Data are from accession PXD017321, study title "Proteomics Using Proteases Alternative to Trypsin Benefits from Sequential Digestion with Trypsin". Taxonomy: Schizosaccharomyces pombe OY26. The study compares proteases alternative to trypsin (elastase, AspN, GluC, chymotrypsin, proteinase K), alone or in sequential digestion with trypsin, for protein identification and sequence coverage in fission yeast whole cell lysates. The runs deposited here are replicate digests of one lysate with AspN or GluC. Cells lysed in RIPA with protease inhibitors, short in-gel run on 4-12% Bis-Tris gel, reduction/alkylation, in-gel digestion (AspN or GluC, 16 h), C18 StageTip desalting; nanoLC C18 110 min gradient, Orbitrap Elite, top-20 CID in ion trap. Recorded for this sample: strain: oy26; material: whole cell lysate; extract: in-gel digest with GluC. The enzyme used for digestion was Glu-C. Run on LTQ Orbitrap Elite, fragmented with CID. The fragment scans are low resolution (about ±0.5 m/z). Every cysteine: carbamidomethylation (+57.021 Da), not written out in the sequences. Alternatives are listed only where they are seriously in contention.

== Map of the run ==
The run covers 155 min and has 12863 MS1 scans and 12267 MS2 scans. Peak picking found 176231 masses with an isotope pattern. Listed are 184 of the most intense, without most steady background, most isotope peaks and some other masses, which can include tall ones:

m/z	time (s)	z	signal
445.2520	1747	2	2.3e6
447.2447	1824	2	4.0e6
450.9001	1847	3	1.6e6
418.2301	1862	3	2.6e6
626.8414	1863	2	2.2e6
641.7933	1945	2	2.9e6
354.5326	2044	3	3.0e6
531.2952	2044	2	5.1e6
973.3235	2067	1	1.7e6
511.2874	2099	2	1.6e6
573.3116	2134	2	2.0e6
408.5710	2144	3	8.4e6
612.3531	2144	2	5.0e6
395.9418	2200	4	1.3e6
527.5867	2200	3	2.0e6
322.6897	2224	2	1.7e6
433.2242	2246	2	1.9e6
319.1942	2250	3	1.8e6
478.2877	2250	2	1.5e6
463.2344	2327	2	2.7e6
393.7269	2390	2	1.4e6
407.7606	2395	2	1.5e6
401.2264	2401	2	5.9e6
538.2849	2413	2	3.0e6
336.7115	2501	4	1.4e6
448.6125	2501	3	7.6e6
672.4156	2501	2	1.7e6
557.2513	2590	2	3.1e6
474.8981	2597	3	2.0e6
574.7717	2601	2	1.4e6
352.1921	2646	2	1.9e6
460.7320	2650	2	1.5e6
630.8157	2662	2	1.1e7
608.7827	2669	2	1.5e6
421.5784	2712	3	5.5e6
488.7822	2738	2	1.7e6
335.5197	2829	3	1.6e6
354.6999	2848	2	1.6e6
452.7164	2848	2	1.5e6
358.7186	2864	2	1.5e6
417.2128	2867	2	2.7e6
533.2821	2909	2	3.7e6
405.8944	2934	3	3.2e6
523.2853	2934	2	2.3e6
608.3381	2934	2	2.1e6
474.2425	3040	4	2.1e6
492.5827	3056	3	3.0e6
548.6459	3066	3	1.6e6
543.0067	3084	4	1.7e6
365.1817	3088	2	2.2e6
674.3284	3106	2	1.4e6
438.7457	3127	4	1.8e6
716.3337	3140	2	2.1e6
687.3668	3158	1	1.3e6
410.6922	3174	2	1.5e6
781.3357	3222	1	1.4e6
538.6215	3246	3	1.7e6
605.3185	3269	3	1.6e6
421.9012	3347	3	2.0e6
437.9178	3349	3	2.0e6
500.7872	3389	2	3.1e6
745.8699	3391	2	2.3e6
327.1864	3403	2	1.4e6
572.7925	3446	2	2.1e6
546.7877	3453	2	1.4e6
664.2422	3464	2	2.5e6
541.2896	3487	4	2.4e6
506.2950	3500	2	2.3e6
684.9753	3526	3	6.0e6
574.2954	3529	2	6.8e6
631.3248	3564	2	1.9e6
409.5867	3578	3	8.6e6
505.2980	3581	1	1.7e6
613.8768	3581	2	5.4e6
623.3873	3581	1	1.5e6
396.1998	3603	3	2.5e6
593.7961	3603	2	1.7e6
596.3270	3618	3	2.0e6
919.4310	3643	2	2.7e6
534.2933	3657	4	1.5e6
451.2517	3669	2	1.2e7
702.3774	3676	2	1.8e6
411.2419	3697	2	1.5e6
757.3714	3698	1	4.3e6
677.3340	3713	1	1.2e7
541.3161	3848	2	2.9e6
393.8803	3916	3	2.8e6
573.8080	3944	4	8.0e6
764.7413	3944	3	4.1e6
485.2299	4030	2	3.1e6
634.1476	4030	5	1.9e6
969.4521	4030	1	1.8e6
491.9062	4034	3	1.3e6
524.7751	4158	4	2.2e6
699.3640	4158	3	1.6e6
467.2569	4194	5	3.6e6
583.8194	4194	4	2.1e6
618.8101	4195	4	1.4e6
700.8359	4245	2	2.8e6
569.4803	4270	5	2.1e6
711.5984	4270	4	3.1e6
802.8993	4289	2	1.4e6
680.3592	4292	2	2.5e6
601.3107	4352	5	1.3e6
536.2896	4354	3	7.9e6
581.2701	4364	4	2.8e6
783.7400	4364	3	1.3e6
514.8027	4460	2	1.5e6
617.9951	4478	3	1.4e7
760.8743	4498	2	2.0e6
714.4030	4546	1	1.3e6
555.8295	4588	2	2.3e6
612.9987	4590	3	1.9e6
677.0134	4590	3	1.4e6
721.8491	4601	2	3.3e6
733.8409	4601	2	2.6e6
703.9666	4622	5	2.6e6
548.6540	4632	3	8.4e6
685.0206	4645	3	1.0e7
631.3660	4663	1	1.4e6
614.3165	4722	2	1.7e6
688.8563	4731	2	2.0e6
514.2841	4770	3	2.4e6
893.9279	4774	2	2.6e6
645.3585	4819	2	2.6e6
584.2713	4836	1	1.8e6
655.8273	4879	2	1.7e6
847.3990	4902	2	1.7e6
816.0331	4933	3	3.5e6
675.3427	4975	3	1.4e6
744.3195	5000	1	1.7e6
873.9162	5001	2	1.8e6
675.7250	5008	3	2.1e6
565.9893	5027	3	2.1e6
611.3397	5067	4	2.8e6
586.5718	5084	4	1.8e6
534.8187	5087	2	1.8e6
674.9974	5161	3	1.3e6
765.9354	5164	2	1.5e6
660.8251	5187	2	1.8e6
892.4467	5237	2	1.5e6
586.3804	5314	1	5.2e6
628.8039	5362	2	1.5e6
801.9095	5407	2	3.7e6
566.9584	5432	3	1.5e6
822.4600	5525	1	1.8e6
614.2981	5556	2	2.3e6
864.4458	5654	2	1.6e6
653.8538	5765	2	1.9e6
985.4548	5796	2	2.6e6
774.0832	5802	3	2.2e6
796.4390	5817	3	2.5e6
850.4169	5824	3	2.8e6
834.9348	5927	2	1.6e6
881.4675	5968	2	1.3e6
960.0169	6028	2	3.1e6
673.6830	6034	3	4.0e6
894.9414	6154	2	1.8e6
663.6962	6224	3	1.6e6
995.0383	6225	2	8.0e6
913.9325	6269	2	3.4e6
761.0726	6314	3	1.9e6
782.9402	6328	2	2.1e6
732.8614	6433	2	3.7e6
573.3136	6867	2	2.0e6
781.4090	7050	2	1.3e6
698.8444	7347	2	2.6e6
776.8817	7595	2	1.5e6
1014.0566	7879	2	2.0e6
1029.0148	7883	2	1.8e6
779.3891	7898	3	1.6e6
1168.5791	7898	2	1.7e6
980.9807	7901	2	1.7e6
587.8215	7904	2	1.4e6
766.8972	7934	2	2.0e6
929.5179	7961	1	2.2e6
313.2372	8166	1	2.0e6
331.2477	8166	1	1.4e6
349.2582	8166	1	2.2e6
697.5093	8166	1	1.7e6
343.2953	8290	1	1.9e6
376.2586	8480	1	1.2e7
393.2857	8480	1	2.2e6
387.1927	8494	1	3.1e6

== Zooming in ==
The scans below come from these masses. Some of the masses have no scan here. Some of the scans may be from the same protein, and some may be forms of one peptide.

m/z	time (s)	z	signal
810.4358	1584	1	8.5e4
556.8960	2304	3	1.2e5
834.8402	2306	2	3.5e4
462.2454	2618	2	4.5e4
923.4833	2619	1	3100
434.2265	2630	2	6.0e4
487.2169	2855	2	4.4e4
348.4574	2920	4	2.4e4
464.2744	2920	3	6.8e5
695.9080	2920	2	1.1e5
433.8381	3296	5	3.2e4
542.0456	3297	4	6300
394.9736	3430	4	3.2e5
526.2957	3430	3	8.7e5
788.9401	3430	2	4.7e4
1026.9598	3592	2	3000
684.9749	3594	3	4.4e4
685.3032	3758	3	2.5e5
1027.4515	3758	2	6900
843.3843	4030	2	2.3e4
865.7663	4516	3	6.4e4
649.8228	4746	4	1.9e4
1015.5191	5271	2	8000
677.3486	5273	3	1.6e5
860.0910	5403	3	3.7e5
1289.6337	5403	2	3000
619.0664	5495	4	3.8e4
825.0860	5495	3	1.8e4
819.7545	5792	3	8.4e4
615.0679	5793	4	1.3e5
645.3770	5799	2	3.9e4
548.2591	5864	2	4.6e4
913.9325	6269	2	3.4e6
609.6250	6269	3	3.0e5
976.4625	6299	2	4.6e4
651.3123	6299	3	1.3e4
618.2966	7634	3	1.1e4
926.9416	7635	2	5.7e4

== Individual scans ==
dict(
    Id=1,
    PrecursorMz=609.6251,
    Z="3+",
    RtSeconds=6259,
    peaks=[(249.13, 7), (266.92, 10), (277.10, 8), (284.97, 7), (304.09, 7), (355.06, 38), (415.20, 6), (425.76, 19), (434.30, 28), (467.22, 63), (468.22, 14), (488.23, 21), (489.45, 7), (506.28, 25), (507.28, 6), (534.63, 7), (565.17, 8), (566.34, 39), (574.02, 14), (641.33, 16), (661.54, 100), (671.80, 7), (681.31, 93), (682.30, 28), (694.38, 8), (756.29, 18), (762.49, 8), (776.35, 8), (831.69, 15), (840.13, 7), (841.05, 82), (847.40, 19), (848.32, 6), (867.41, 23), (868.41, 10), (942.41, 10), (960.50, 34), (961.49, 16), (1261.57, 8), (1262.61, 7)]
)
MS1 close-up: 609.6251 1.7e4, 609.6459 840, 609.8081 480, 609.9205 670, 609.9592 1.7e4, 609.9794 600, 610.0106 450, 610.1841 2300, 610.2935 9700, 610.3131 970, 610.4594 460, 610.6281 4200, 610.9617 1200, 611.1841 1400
Assignments: a2+ at 249.13 | b2+ at 277.10 | y2+ at 304.09 | b7-H2O++ at 415.20 | y6++ at 434.30 | y3+ at 467.22 | y3+ iso1 at 468.22 | b4-H2O+ at 488.23 | b4+ at 506.28 | b4+ iso1 at 507.28 | y4+ at 566.34 | b9++ at 574.02 | y10++ at 661.54 | b11-H2O++ at 671.80 | y5+ at 681.31 | y5+ iso1 at 682.30 | b12++ at 762.49 | y12++ at 776.35 | b13-H2O++ at 831.69 | b7+ at 847.40 | b7+ iso1 at 848.32 | y6+ at 867.41 | y6+ iso1 at 868.41 | b8-H2O+ at 942.41 | b8+ at 960.50 | b8+ iso1 at 961.49 | b10+ at 1261.57 | b10+ iso1 at 1262.61
Shortlist:
* LYTQPEDIWDVYRE	near certain
Source protein: Fructose-bisphosphate aldolase (fba1, P36580)

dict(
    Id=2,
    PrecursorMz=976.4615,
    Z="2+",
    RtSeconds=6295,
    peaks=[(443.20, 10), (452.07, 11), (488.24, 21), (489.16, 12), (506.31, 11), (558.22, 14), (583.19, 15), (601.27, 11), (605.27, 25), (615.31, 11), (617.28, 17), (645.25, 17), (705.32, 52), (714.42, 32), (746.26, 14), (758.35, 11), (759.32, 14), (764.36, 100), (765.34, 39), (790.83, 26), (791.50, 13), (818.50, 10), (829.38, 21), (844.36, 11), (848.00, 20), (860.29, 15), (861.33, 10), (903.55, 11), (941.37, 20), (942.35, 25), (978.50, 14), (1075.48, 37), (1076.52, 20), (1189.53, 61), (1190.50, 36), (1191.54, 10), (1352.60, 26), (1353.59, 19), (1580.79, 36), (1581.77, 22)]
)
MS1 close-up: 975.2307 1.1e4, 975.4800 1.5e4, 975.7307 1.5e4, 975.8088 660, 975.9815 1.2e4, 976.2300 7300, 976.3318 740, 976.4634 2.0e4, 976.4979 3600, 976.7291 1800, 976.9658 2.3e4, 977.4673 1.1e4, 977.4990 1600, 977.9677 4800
Assignments: b5-NH3+ at 452.07 | y4+ at 488.24 | b6-NH3+ at 583.19 | y5+ at 617.28 | b7-NH3+ at 746.26 | y6+ at 764.36 | y6+ iso1 at 765.34 | y13++ at 790.83 | y14++ at 848.00 | b8-NH3+ at 860.29 | y9+ at 1075.48 | y9+ iso1 at 1076.52 | y10+ at 1189.53 | y10+ iso1 at 1190.50 | y11+ at 1352.60 | y11+ iso1 at 1353.59 | y13+ at 1580.79 | y13+ iso1 at 1581.77
Shortlist:
* SIGNPMYNVPDFERIAE	very likely
* SIGNPMYNPVDFERIAE	long shot
Two adjacent residues could be the other way round.
Source protein: Homocysteine synthase (met17, O13326)

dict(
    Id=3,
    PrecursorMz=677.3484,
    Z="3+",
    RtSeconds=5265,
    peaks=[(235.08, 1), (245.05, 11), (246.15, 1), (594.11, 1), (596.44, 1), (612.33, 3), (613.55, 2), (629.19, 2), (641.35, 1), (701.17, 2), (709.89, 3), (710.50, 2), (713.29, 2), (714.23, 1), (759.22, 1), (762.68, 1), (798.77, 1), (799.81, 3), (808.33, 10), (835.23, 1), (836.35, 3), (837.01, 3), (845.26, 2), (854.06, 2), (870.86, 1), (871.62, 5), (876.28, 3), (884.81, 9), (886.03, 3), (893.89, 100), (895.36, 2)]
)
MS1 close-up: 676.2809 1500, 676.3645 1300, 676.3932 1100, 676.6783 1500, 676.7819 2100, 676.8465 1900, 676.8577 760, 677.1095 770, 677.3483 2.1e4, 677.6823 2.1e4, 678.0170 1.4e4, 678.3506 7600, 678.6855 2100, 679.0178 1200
Assignments: y2+ at 245.05 | y6+ at 612.33 | b11++ at 709.89 | y7+ at 713.29 | y7+ iso1 at 714.23 | b13++ at 808.33 | b14++ at 836.35 | y15++ or b15-H2O++ at 884.81 | b15++ at 893.89
Shortlist:
* YVLKYKDYLMTPVGNPE	very likely
Source protein: Fructose-bisphosphate aldolase (fba1, P36580)

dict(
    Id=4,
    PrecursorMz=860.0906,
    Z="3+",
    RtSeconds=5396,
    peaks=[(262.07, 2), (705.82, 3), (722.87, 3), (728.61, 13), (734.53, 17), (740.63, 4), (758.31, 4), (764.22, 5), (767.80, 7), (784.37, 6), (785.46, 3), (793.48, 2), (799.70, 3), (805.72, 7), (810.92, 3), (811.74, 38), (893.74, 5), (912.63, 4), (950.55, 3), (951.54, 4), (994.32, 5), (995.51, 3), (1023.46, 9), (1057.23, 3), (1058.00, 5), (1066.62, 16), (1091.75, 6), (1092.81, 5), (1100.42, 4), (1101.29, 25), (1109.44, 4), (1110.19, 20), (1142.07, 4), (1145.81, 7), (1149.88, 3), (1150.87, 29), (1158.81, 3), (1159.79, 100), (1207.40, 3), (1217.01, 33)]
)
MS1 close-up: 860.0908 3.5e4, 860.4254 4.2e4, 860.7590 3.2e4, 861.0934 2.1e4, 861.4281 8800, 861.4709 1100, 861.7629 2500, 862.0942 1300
Assignments: y2+ at 262.07 | b21-NH3+++ or b21-H2O+++ at 734.53 | b7+ at 784.37 | y9+ at 793.48 | b15++ at 893.74 | b8+ at 912.63 | b17++ at 950.55 | b18++ at 994.32
Shortlist:
* (-17.03)-QLKTTNDKPVFFVFHGGSGSSVNE	very likely
Source protein: Fructose-bisphosphate aldolase (fba1, P36580)

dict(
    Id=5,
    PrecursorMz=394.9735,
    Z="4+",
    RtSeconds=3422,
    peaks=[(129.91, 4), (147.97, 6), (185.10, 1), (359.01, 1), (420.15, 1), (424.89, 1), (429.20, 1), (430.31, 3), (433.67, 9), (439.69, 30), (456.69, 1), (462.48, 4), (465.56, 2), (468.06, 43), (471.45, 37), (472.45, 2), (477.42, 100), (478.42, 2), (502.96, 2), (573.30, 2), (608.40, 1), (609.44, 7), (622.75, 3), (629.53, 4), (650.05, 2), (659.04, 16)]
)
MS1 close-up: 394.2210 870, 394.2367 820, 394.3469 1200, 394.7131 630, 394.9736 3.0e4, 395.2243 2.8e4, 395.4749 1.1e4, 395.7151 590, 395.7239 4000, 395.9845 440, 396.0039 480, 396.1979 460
Assignments: y1-H2O+ at 129.91 | y1+ at 147.97 | b12-H2O+++ or y4+ at 433.67 | b12+++ at 439.69 | y8++ at 465.56 | b13+++ at 477.42 | b12++ at 659.04
Shortlist:
* GEKTMTKRVLTALE	very likely
Source protein: Fructose-bisphosphate aldolase (fba1, P36580)

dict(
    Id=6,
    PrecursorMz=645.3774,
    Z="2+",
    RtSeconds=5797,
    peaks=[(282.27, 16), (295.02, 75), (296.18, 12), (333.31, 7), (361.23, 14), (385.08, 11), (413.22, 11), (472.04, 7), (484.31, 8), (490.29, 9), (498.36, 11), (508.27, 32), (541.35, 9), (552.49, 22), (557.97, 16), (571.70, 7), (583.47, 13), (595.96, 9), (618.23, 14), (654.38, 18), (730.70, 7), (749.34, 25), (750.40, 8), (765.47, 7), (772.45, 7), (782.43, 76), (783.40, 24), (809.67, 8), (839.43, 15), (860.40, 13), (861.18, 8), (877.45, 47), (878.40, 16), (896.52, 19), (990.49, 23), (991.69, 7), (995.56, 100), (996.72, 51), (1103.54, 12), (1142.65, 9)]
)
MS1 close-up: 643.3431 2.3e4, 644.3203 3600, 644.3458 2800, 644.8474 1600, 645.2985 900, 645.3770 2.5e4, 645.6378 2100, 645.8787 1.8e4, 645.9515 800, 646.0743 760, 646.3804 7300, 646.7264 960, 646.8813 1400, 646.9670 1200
Assignments: none
Shortlist: no confident match

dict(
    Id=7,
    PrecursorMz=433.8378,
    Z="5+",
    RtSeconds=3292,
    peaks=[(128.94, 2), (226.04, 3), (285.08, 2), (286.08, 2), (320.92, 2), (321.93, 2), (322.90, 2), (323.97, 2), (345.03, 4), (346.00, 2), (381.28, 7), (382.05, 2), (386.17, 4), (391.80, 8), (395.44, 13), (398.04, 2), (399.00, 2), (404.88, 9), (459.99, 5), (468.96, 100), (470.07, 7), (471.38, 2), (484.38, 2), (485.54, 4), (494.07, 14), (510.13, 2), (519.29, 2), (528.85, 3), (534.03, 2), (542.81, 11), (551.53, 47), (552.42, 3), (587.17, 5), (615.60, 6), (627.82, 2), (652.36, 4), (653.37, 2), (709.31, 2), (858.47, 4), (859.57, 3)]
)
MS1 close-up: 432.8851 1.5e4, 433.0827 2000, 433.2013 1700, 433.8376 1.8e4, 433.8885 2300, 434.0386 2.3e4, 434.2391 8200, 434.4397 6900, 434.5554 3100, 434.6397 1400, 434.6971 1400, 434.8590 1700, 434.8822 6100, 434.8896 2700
Assignments: y2+ at 285.08 | y3+ at 398.04 | b11-NH3+++ or b11-H2O+++ at 404.88 | b5+ or y7++ at 468.96
Shortlist:
* GADKPNKKKFDPRVWIHE	very likely
Source protein: Fructose-bisphosphate aldolase (fba1, P36580)

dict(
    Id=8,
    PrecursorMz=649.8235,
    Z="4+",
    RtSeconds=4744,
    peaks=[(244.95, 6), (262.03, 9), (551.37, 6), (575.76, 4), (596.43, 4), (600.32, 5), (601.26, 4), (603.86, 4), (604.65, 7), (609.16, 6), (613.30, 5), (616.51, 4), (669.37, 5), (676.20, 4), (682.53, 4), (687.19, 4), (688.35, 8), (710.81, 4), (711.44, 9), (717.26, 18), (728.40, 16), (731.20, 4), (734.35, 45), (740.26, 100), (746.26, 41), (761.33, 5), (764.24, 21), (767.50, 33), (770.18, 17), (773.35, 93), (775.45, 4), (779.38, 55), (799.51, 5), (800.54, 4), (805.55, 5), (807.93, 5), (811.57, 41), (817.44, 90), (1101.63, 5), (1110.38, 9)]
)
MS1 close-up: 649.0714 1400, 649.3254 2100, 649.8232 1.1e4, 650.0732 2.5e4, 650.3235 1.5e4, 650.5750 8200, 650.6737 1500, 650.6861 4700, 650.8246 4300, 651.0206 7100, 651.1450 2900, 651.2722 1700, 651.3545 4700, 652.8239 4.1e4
Assignments: y2+ at 262.03 | b6+ at 687.19 | b12++ at 710.81 | b20+++ at 717.26 | b21+++ at 746.26 | y9-H2O+ at 775.45 | b22+++ at 779.38 | b23+++ at 817.44 | b21-NH3++ at 1110.38
Shortlist:
* QLKTTN(+0.98)DKPVFFVFHGGSGSSVNE	toss-up
* Q(+0.98)LKTTNDKPVFFVFHGGSGSSVNE	long shot
The fragments leave the site open.
Source protein: Fructose-bisphosphate aldolase (fba1, P36580), if the peptide is right

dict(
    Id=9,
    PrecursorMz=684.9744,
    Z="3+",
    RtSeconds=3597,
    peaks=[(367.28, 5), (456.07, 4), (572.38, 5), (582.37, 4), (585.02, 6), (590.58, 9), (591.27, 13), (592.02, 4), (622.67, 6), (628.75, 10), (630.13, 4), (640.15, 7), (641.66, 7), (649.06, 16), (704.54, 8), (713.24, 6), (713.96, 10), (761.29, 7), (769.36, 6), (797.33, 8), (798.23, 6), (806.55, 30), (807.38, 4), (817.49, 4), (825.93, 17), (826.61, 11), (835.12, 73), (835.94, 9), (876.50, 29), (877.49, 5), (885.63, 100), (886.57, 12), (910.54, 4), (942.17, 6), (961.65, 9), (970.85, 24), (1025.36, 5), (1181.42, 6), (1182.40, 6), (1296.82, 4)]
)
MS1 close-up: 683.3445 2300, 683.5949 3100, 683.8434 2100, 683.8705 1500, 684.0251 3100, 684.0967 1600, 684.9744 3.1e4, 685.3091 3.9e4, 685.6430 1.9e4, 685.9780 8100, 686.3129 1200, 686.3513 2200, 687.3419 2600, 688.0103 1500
Assignments: b4-H2O+ at 367.28 | y11-H2O++ at 582.37 | y17+++ at 590.58 | y11++ at 591.27 | y12++ at 649.06 | y13++ at 713.24 | y15-H2O++ at 797.33 | y15++ at 806.55 | y16++ at 835.12 | y17-H2O++ at 876.50 | y17++ at 885.63 | y8+ at 910.54 | y18++ at 942.17 | y19-H2O++ at 961.65 | y19++ at 970.85 | y9+ at 1025.36 | y11+ at 1181.42
Shortlist:
* IGITGGEEDGVDNSHVSHTE	near certain
Source protein: Fructose-bisphosphate aldolase (fba1, P36580)

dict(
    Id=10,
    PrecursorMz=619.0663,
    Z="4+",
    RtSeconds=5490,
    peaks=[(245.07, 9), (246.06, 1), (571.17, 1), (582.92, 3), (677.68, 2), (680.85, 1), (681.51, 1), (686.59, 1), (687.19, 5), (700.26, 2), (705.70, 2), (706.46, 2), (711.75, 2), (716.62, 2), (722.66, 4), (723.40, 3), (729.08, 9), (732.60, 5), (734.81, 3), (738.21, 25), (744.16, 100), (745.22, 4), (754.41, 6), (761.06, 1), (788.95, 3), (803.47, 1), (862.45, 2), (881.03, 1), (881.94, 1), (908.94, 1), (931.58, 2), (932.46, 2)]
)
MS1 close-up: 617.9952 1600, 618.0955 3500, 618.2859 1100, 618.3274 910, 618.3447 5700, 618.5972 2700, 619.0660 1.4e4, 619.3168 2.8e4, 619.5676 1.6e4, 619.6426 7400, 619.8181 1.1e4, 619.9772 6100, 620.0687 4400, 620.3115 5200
Assignments: y2+ at 245.07 | b19-NH3+++ or b19-H2O+++ at 738.21 | b19+++ at 744.16
Shortlist:
* GVRDYVLKYKDYLM(+15.99)TPVGNPE	very likely
Source protein: Fructose-bisphosphate aldolase (fba1, P36580)

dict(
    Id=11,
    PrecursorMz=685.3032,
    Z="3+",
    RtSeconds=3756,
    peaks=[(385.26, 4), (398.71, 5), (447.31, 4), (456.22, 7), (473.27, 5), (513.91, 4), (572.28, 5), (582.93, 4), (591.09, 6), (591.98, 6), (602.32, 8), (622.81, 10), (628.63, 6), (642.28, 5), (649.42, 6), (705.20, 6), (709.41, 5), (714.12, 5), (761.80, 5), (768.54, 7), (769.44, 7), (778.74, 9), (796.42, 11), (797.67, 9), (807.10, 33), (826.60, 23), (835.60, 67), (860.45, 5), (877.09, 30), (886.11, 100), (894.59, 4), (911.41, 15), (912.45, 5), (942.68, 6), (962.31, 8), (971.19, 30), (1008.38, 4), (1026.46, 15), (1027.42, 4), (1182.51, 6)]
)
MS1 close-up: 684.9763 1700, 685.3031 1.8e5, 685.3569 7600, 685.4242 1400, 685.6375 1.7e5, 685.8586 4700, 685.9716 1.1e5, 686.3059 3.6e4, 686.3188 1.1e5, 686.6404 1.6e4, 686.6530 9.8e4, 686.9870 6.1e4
Relative to scan 9, the neutral mass is about 0.99 Da heavier. Recurring here: that scan's y12++, y16++, y17++ and y19++.
Assignments: b4+ at 385.26 | y7++ at 398.71 | y4+ at 473.27 | y11-H2O++ at 582.93 | y18-H2O+++ at 622.81 | y12++ at 649.42 | y6+ at 709.41 | y14++ at 778.74 | y7+ at 796.42 | y15++ at 807.10 | y16-H2O++ or b17-NH3++ at 826.60 | y16++ at 835.60 | y17-H2O++ at 877.09 | y17++ at 886.11 | y8+ at 911.41 | y8+ iso1 at 912.45 | y18++ at 942.68 | y19++ at 971.19 | y9-H2O+ at 1008.38 | y9+ at 1026.46 | y9+ iso1 at 1027.42 | y11+ at 1182.51
Shortlist:
* IGITGGEEDGVDN(+0.98)SHVSHTE	near certain
Source protein: Fructose-bisphosphate aldolase (fba1, P36580)

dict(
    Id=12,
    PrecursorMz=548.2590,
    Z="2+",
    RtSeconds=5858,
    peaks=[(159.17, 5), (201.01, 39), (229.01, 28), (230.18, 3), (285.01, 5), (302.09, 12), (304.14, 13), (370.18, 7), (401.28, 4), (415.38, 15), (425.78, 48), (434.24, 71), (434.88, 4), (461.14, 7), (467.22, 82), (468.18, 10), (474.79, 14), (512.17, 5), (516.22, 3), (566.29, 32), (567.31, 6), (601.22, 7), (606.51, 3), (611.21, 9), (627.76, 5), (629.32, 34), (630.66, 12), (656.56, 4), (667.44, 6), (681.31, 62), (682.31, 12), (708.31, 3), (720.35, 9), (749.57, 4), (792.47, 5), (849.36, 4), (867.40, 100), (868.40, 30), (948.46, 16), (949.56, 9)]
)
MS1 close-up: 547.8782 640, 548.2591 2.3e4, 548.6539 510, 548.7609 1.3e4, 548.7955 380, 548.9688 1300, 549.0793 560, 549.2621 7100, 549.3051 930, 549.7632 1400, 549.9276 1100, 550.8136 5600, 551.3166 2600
Relative to scan 1, this peptide measures about 731.35 Da lighter. Recurring here: scan 1's y2+, y3+, y4+, y5+, y6+ and y6++. Shifted by that mass: scan 1's b8+ to 229.01 (b2+ here).
Assignments: Imm-W at 159.17 | a2+ at 201.01 | b2+ at 229.01 | y2+ at 304.14 | b3+ at 415.38 | y6++ at 434.24 | y3+ at 467.22 | y3+ iso1 at 468.18 | b7++ at 474.79 | b4-H2O+ at 512.17 | y4+ at 566.29 | y4+ iso1 at 567.31 | a5+ at 601.22 | b5-H2O+ at 611.21 | b5+ at 629.32 | y5+ at 681.31 | y5+ iso1 at 682.31 | b6+ at 792.47 | y6-H2O+ at 849.36 | y6+ at 867.40 | y6+ iso1 at 868.40 | b7+ at 948.46 | b7+ iso1 at 949.56
Shortlist:
* DIWDVYRE	near certain
Source protein: Fructose-bisphosphate aldolase (fba1, P36580)

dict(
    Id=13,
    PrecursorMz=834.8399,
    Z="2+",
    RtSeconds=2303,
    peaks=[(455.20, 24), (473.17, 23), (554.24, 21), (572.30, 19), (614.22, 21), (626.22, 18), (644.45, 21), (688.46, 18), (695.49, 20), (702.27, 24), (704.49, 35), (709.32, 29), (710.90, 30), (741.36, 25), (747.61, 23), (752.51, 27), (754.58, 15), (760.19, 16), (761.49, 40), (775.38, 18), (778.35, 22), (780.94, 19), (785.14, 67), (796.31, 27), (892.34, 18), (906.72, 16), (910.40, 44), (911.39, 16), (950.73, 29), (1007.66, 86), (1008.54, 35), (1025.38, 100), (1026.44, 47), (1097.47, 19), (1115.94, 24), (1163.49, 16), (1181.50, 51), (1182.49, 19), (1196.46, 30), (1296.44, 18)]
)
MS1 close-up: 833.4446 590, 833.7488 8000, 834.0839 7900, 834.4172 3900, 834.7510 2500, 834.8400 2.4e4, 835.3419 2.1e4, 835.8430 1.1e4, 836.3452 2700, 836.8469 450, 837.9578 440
Relative to scan 9, this peptide measures about 384.24 Da lighter. The peaks in common include scan 9's y8+, y9+ and y11+.
Assignments: y4-H2O+ at 455.20 | y4+ at 473.17 | y5-H2O+ at 554.24 | y5+ at 572.30 | b7-H2O+ at 626.22 | y6+ at 709.32 | b14++ at 710.90 | b15++ at 761.49 | y7+ at 796.31 | y8-H2O+ at 892.34 | y8+ at 910.40 | y8+ iso1 at 911.39 | y9+ at 1025.38 | y9+ iso1 at 1026.44 | b11+ at 1097.47 | y11-H2O+ at 1163.49 | y11+ at 1181.50 | y11+ iso1 at 1182.49 | b12+ at 1196.46 | y12+ at 1296.44
Shortlist:
* GGEEDGVDNSHVSHTE	near certain
Source protein: Fructose-bisphosphate aldolase (fba1, P36580)

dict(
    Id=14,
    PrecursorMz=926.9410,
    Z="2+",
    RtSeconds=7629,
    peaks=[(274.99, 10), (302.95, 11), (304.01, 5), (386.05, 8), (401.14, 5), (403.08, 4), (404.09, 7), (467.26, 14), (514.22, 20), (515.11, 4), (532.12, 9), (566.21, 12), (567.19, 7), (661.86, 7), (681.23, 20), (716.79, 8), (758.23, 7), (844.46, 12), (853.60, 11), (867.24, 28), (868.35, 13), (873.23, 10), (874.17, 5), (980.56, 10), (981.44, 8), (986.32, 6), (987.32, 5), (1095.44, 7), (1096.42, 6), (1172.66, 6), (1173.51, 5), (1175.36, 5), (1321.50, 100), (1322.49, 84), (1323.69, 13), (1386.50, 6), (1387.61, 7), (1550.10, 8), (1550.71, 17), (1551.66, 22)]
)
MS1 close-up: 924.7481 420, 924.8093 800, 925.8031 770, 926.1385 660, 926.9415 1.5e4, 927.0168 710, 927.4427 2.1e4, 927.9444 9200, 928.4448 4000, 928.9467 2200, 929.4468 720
Relative to scan 1, this peptide measures about 26.01 Da heavier. Shared peaks include that scan's y3+, y4+, y5+ and y6+. Shifted by that mass: scan 1's b2+ to 302.95, b4+ to 532.12, b7+ to 873.23, b8+ to 986.32.
Assignments: a2+ at 274.99 | b2+ at 302.95 | b3-H2O+ at 386.05 | b3+ at 404.09 | y3+ at 467.26 | b4-H2O+ at 514.22 | b4+ at 532.12 | y4+ at 566.21 | y5+ at 681.23 | b6+ at 758.23 | b13-H2O++ at 844.46 | b13++ at 853.60 | y6+ at 867.24 | y6+ iso1 at 868.35 | b7+ at 873.23 | b7+ iso1 at 874.17 | y7+ at 980.56 | b8+ at 986.32 | b8+ iso1 at 987.32 | y8+ at 1095.44 | b9+ at 1172.66 | b9+ iso1 at 1173.51 | y10+ at 1321.50 | y10+ iso1 at 1322.49 | b11+ at 1386.50 | y12+ at 1550.71
Shortlist:
* (+26.02)-LYTQPEDIWDVYRE	very likely
Source protein: Fructose-bisphosphate aldolase (fba1, P36580)

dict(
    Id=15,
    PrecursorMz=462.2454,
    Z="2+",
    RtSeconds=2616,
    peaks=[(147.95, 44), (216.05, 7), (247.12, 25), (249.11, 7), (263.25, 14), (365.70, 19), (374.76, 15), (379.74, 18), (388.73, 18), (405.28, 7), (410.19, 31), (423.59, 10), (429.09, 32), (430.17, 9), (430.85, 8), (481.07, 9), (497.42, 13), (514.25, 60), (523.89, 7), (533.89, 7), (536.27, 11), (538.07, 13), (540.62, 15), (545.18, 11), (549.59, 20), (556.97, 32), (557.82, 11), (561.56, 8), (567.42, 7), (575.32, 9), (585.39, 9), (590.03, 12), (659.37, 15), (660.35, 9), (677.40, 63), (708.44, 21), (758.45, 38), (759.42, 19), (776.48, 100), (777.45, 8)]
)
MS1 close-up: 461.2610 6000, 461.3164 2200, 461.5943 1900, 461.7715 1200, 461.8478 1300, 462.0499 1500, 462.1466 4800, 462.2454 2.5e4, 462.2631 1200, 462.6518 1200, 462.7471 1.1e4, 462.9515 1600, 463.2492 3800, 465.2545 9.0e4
Assignments: y1+ at 147.95 | b2+ at 216.05 | y2+ at 247.12 | b7++ at 388.73 | y7++ at 405.28 | y3+ at 410.19 | b5+ at 514.25 | b6-H2O+ at 659.37 | b6+ at 677.40 | y6+ at 708.44 | b7-H2O+ at 758.45 | b7+ at 776.48 | b7+ iso1 at 777.45
Shortlist:
* NTKAVYVE	near certain
Source protein: Homocysteine synthase (met17, O13326)

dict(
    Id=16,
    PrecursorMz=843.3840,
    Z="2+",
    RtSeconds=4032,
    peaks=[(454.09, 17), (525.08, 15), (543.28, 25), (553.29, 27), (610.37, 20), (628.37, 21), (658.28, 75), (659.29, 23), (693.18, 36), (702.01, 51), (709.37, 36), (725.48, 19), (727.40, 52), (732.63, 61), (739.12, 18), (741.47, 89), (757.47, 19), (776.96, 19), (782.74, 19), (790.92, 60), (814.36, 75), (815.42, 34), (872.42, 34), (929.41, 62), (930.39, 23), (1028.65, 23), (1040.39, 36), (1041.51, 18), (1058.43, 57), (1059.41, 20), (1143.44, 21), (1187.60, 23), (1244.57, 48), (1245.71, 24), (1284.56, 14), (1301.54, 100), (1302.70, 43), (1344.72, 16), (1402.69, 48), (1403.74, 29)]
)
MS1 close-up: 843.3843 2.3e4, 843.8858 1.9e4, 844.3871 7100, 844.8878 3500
Compared with scan 9, the neutral mass is about 367.15 Da lighter. Shifted by that mass, divided by the ion's charge: that scan's y8+ to 543.28 (y5+ here), y9+ to 658.28 (y6+ here), y11+ to 814.36 (y8+ here), y17++ to 702.01 (y14++ here).
Assignments: y5+ at 543.28 | b7-H2O+ at 610.37 | b7+ at 628.37 | y6+ at 658.28 | y6+ iso1 at 659.29 | y14++ at 702.01 | b15++ at 741.47 | b8+ or y7+ at 757.47 | b16++ at 790.92 | y8+ at 814.36 | y8+ iso1 at 815.42 | b9+ at 872.42 | y9+ at 929.41 | y9+ iso1 at 930.39 | b11+ at 1028.65 | y10+ at 1058.43 | y10+ iso1 at 1059.41 | b12+ at 1143.44 | y11+ at 1187.60 | y12+ at 1244.57 | y12+ iso1 at 1245.71 | y13-NH3+ at 1284.56 | y13+ at 1301.54 | y13+ iso1 at 1302.70 | b14+ at 1344.72 | y14+ at 1402.69 | y14+ iso1 at 1403.74
Shortlist:
* IGITGGEEDGVDNSHVS	near certain
Source protein: Fructose-bisphosphate aldolase (fba1, P36580)

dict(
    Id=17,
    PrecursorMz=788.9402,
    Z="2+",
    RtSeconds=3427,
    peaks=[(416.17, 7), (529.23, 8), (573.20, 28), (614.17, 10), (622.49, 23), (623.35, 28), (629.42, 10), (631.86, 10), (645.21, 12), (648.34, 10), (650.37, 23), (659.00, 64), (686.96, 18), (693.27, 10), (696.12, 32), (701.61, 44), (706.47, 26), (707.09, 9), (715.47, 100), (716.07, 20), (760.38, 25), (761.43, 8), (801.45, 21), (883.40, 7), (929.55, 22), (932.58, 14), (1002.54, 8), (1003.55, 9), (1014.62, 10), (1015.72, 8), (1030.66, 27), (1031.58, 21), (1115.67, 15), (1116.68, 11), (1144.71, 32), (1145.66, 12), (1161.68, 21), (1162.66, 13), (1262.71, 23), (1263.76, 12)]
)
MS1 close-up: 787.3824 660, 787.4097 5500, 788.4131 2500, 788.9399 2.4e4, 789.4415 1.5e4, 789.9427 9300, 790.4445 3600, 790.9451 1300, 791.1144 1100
Assignments: b5-H2O+ at 529.23 | y11++ at 631.86 | b6+ at 648.34 | b12++ at 659.00 | y12-H2O++ at 686.96 | y12++ at 696.12 | b13++ at 715.47 | y13++ at 760.38 | y7+ at 801.45 | y8+ at 929.55 | b8+ at 932.58 | a9+ at 1003.55 | b9-NH3+ at 1014.62 | b9-NH3+ iso1 at 1015.72 | y9+ at 1030.66 | b9+ at 1031.58 | b10+ at 1144.71 | b10+ iso1 at 1145.66 | y10+ at 1161.68 | y10+ iso1 at 1162.66 | y11+ at 1262.71 | y11+ iso1 at 1263.76
Shortlist:
* GEKTMTKRVLTALE	near certain
Source protein: Fructose-bisphosphate aldolase (fba1, P36580)

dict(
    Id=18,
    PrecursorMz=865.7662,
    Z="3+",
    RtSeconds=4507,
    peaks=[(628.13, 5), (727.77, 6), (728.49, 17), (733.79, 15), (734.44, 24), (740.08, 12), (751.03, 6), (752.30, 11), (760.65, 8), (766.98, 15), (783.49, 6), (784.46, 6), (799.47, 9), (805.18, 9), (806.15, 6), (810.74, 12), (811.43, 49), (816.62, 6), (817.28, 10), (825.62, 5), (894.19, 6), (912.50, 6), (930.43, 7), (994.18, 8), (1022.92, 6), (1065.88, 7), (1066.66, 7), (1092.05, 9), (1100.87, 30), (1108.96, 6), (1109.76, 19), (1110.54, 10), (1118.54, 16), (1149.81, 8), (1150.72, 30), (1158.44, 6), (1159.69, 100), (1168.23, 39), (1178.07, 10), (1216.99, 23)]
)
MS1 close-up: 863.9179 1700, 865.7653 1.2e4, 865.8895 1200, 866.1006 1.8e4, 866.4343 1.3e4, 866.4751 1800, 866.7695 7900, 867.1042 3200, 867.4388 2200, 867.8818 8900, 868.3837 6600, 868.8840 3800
Assignments: b13-H2O++ at 751.03 | b7-H2O+ at 783.49 | y10+ at 930.43 | b21++ at 1118.54
Shortlist:
* QLKTTNDKPVFFVFHGGSGSSVNE	toss-up
Source protein: Fructose-bisphosphate aldolase (fba1, P36580), if the peptide is right

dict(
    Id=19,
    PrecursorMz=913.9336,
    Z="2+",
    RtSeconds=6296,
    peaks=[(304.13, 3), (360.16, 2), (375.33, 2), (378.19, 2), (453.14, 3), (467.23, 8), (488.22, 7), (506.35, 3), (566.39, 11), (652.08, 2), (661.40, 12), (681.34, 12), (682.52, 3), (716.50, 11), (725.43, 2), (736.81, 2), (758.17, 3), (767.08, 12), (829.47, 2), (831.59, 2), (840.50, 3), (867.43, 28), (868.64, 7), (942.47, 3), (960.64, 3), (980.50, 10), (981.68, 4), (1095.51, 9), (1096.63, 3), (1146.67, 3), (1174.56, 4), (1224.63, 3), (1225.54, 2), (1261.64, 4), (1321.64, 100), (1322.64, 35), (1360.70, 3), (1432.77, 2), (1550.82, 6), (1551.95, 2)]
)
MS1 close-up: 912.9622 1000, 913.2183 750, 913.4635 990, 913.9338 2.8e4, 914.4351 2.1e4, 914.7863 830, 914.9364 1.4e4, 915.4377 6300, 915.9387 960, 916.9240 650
The same neutral mass as scan 1, in a different charge state. Recurring here: scan 1's b8+, b10+, y2+, y3+, y4+, y5+, y6+ and y10++.
Assignments: y2+ at 304.13 | b3-H2O+ at 360.16 | b3+ at 378.19 | y3+ at 467.23 | b4-H2O+ at 488.22 | b4+ at 506.35 | y4+ at 566.39 | y10++ at 661.40 | y5+ at 681.34 | y5+ iso1 at 682.52 | y11-H2O++ at 716.50 | y12-H2O++ at 767.08 | b7-H2O+ at 829.47 | b13++ at 840.50 | y6+ at 867.43 | b8-H2O+ at 942.47 | b8+ at 960.64 | y7+ at 980.50 | y7+ iso1 at 981.68 | y8+ at 1095.51 | y8+ iso1 at 1096.63 | b9+ at 1146.67 | y9+ at 1224.63 | y9+ iso1 at 1225.54 | b10+ at 1261.64 | y10+ at 1321.64 | y10+ iso1 at 1322.64 | b11+ at 1360.70 | y11-NH3+ at 1432.77 | y12+ at 1550.82 | y12+ iso1 at 1551.95
Shortlist:
* LYTQPEDIWDVYRE	near certain
Source protein: Fructose-bisphosphate aldolase (fba1, P36580)

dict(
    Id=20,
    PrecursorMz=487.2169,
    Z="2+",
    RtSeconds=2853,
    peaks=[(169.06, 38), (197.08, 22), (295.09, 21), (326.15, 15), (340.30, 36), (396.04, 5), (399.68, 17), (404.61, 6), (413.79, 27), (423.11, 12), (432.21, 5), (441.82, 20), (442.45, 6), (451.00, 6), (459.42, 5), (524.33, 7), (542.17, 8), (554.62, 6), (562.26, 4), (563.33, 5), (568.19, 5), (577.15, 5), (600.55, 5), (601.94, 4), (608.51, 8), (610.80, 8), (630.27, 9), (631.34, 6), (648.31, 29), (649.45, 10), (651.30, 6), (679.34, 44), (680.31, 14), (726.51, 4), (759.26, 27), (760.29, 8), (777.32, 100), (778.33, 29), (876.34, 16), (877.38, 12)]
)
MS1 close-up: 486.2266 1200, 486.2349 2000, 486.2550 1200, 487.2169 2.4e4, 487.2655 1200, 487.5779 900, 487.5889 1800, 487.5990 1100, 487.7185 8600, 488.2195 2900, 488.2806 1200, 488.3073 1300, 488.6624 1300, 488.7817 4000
Assignments: a2+ at 169.06 | b2+ at 197.08 | y2+ at 295.09 | b3+ at 326.15 | b6++ at 340.30 | b7++ at 413.79 | y3+ at 432.21 | b5-H2O+ at 524.33 | b5+ at 542.17 | y5-H2O+ at 630.27 | y5+ at 648.31 | y5+ iso1 at 649.45 | a6+ at 651.30 | b6+ at 679.34 | b6+ iso1 at 680.31 | y6-H2O+ at 759.26 | y6-H2O+ iso1 at 760.29 | y6+ at 777.32 | y6+ iso1 at 778.33 | y7+ at 876.34
Shortlist:
* PVESEHFE	near certain
Source protein: Homocysteine synthase (met17, O13326)

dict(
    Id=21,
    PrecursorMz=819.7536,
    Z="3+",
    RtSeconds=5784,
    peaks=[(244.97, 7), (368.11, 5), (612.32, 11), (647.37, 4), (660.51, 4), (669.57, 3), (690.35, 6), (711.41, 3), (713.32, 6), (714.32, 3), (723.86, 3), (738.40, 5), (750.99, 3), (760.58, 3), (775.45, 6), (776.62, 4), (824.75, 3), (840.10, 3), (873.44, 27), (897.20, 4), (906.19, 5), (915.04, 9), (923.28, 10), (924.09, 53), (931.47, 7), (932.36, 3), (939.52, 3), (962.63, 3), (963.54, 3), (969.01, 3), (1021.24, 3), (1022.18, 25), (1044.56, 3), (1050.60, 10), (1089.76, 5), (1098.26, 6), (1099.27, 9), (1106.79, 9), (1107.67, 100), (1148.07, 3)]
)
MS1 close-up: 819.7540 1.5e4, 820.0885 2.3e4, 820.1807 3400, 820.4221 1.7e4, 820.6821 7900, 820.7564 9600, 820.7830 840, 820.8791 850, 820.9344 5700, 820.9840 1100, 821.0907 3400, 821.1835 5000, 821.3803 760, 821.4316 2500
Relative to scan 3, this peptide measures about 427.22 Da heavier. Shared peaks include scan 3's y2+, y6+ and y7+. Moved by the same mass, divided by the ion's charge: scan 3's b11++ to 923.28 (b15++ here).
Assignments: y2+ at 244.97 | y6+ at 612.32 | b11++ at 669.57 | b6+ at 690.35 | y7+ at 713.32 | y7+ iso1 at 714.32 | b12++ at 750.99 | a7+ at 775.45 | b14++ at 873.44 | b15++ at 923.28 | b8+ at 931.47 | b8+ iso1 at 932.36 | y9-H2O+ at 939.52 | b19++ at 1106.79
Shortlist:
* GVRDYVLKYKDYLMTPVGNPE	very likely
Source protein: Fructose-bisphosphate aldolase (fba1, P36580)

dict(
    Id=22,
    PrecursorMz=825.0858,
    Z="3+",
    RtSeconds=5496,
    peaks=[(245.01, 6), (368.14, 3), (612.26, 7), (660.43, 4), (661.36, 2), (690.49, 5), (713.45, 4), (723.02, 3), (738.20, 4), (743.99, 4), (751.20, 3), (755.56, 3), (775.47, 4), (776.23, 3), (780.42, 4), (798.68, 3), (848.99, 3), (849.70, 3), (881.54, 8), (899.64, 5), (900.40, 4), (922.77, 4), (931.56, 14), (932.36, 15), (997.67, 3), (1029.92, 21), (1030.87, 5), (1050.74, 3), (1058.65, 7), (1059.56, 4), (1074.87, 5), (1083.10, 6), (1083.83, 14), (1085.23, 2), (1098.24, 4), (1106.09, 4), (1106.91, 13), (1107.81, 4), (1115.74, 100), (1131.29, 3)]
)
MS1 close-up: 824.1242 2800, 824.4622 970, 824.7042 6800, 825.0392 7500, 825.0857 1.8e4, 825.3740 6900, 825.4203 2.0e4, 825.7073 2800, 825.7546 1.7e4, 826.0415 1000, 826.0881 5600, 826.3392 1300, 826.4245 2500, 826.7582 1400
Compared with scan 21, this peptide measures about 16.00 Da heavier. Recurring here: that scan's b12++, y2+, y6+ and y7+.
Assignments: y2+ at 245.01 | y6+ at 612.26 | y7+ at 713.45 | b12++ at 751.20 | b8+ or b15++ at 931.56 | b17++ at 1029.92 | b19-NH3++ at 1106.91
Shortlist:
* GVRDYVLKYKDYLM(+15.99)TPVGNPE	very likely
Source protein: Fructose-bisphosphate aldolase (fba1, P36580)

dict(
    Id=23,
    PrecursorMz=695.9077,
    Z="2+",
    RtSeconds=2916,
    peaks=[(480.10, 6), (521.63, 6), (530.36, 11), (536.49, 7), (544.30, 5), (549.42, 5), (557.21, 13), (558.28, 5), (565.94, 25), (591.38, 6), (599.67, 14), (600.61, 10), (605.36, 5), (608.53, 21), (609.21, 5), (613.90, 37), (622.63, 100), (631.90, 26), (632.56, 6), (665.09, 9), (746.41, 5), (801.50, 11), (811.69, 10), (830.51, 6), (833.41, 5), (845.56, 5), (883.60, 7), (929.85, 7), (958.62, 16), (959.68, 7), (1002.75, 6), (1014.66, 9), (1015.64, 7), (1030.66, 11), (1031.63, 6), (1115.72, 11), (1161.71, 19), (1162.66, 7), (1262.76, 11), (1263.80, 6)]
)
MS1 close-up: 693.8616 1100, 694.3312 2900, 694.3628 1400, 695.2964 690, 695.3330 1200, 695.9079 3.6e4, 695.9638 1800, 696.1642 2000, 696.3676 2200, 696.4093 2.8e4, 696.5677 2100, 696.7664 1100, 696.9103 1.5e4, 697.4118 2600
Against scan 17, this peptide measures about 186.07 Da lighter. The peaks in common include scan 17's y7+, y9+, y10+, y11+ and y11++. Shifted by that mass, divided by the ion's charge: that scan's b8+ to 746.41 (b6+ here), b9+ to 845.56 (b7+ here), b10+ to 958.62 (b8+ here), b12++ to 565.94 (b10++ here), b13++ to 622.63 (b11++ here).
Assignments: b9++ at 530.36 | b10++ at 565.94 | b11++ at 622.63 | y11++ at 631.90 | b6+ at 746.41 | y7+ at 801.50 | b7+ at 845.56 | b8+ at 958.62 | b8+ iso1 at 959.68 | y9+ at 1030.66 | y10+ at 1161.71 | y10+ iso1 at 1162.66 | y11+ at 1262.76 | y11+ iso1 at 1263.80
Shortlist:
* KTMTKRVLTALE	near certain
Source protein: Fructose-bisphosphate aldolase (fba1, P36580)

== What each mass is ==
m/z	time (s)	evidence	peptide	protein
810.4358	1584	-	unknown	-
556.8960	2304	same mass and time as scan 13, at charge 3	GGEEDGVDNSHVSHTE	fba1
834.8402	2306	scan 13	GGEEDGVDNSHVSHTE	fba1
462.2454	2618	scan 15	NTKAVYVE	met17
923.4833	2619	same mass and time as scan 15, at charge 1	NTKAVYVE	met17
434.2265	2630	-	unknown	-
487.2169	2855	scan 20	PVESEHFE	met17
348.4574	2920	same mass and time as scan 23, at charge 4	KTMTKRVLTALE	fba1
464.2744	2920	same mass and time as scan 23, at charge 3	KTMTKRVLTALE	fba1
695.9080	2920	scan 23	KTMTKRVLTALE	fba1
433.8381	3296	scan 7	GADKPNKKKFDPRVWIHE	fba1
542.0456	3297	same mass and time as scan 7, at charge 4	GADKPNKKKFDPRVWIHE	fba1
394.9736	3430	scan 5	GEKTMTKRVLTALE	fba1
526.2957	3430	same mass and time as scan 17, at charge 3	GEKTMTKRVLTALE	fba1
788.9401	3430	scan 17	GEKTMTKRVLTALE	fba1
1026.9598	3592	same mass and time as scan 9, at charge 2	IGITGGEEDGVDNSHVSHTE	fba1
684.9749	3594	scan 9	IGITGGEEDGVDNSHVSHTE	fba1
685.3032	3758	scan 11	IGITGGEEDGVDN(+0.98)SHVSHTE	fba1
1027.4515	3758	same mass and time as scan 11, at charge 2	IGITGGEEDGVDN(+0.98)SHVSHTE	fba1
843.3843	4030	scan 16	IGITGGEEDGVDNSHVS	fba1
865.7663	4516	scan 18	QLKTTNDKPVFFVFHGGSGSSVNE (uncertain)	fba1, if the peptide is right
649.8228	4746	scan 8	QLKTTN(+0.98)DKPVFFVFHGGSGSSVNE (uncertain)	fba1, if the peptide is right
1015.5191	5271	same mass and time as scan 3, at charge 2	YVLKYKDYLMTPVGNPE	fba1
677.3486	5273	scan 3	YVLKYKDYLMTPVGNPE	fba1
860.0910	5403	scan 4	(-17.03)-QLKTTNDKPVFFVFHGGSGSSVNE	fba1
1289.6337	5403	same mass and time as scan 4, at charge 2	(-17.03)-QLKTTNDKPVFFVFHGGSGSSVNE	fba1
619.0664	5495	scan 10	GVRDYVLKYKDYLM(+15.99)TPVGNPE	fba1
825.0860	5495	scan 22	GVRDYVLKYKDYLM(+15.99)TPVGNPE	fba1
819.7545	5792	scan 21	GVRDYVLKYKDYLMTPVGNPE	fba1
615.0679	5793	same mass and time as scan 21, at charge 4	GVRDYVLKYKDYLMTPVGNPE	fba1
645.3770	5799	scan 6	unknown	-
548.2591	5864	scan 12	DIWDVYRE	fba1
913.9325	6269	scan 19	LYTQPEDIWDVYRE	fba1
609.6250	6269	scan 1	LYTQPEDIWDVYRE	fba1
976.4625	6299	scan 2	SIGNPMYNVPDFERIAE	met17
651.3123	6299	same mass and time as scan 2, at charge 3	SIGNPMYNVPDFERIAE	met17
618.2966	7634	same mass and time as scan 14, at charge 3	(+26.02)-LYTQPEDIWDVYRE	fba1
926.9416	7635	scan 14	(+26.02)-LYTQPEDIWDVYRE	fba1

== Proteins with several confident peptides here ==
- Scans 1, 3, 4, 5, 7, 9, 10, 11, 12, 13, 14, 16, 17, 19, 21, 22 and 23: 11 peptides of Fructose-bisphosphate aldolase (fba1, P36580). These scans cover residues 174-207, 250-273 and 298-350 of its 358 residues. Scans 8 and 18 may belong here too.
- Scans 2, 15 and 20: 3 peptides of Homocysteine synthase (met17, O13326). These scans cover residues 2-9 and 148-172 of its 429 residues.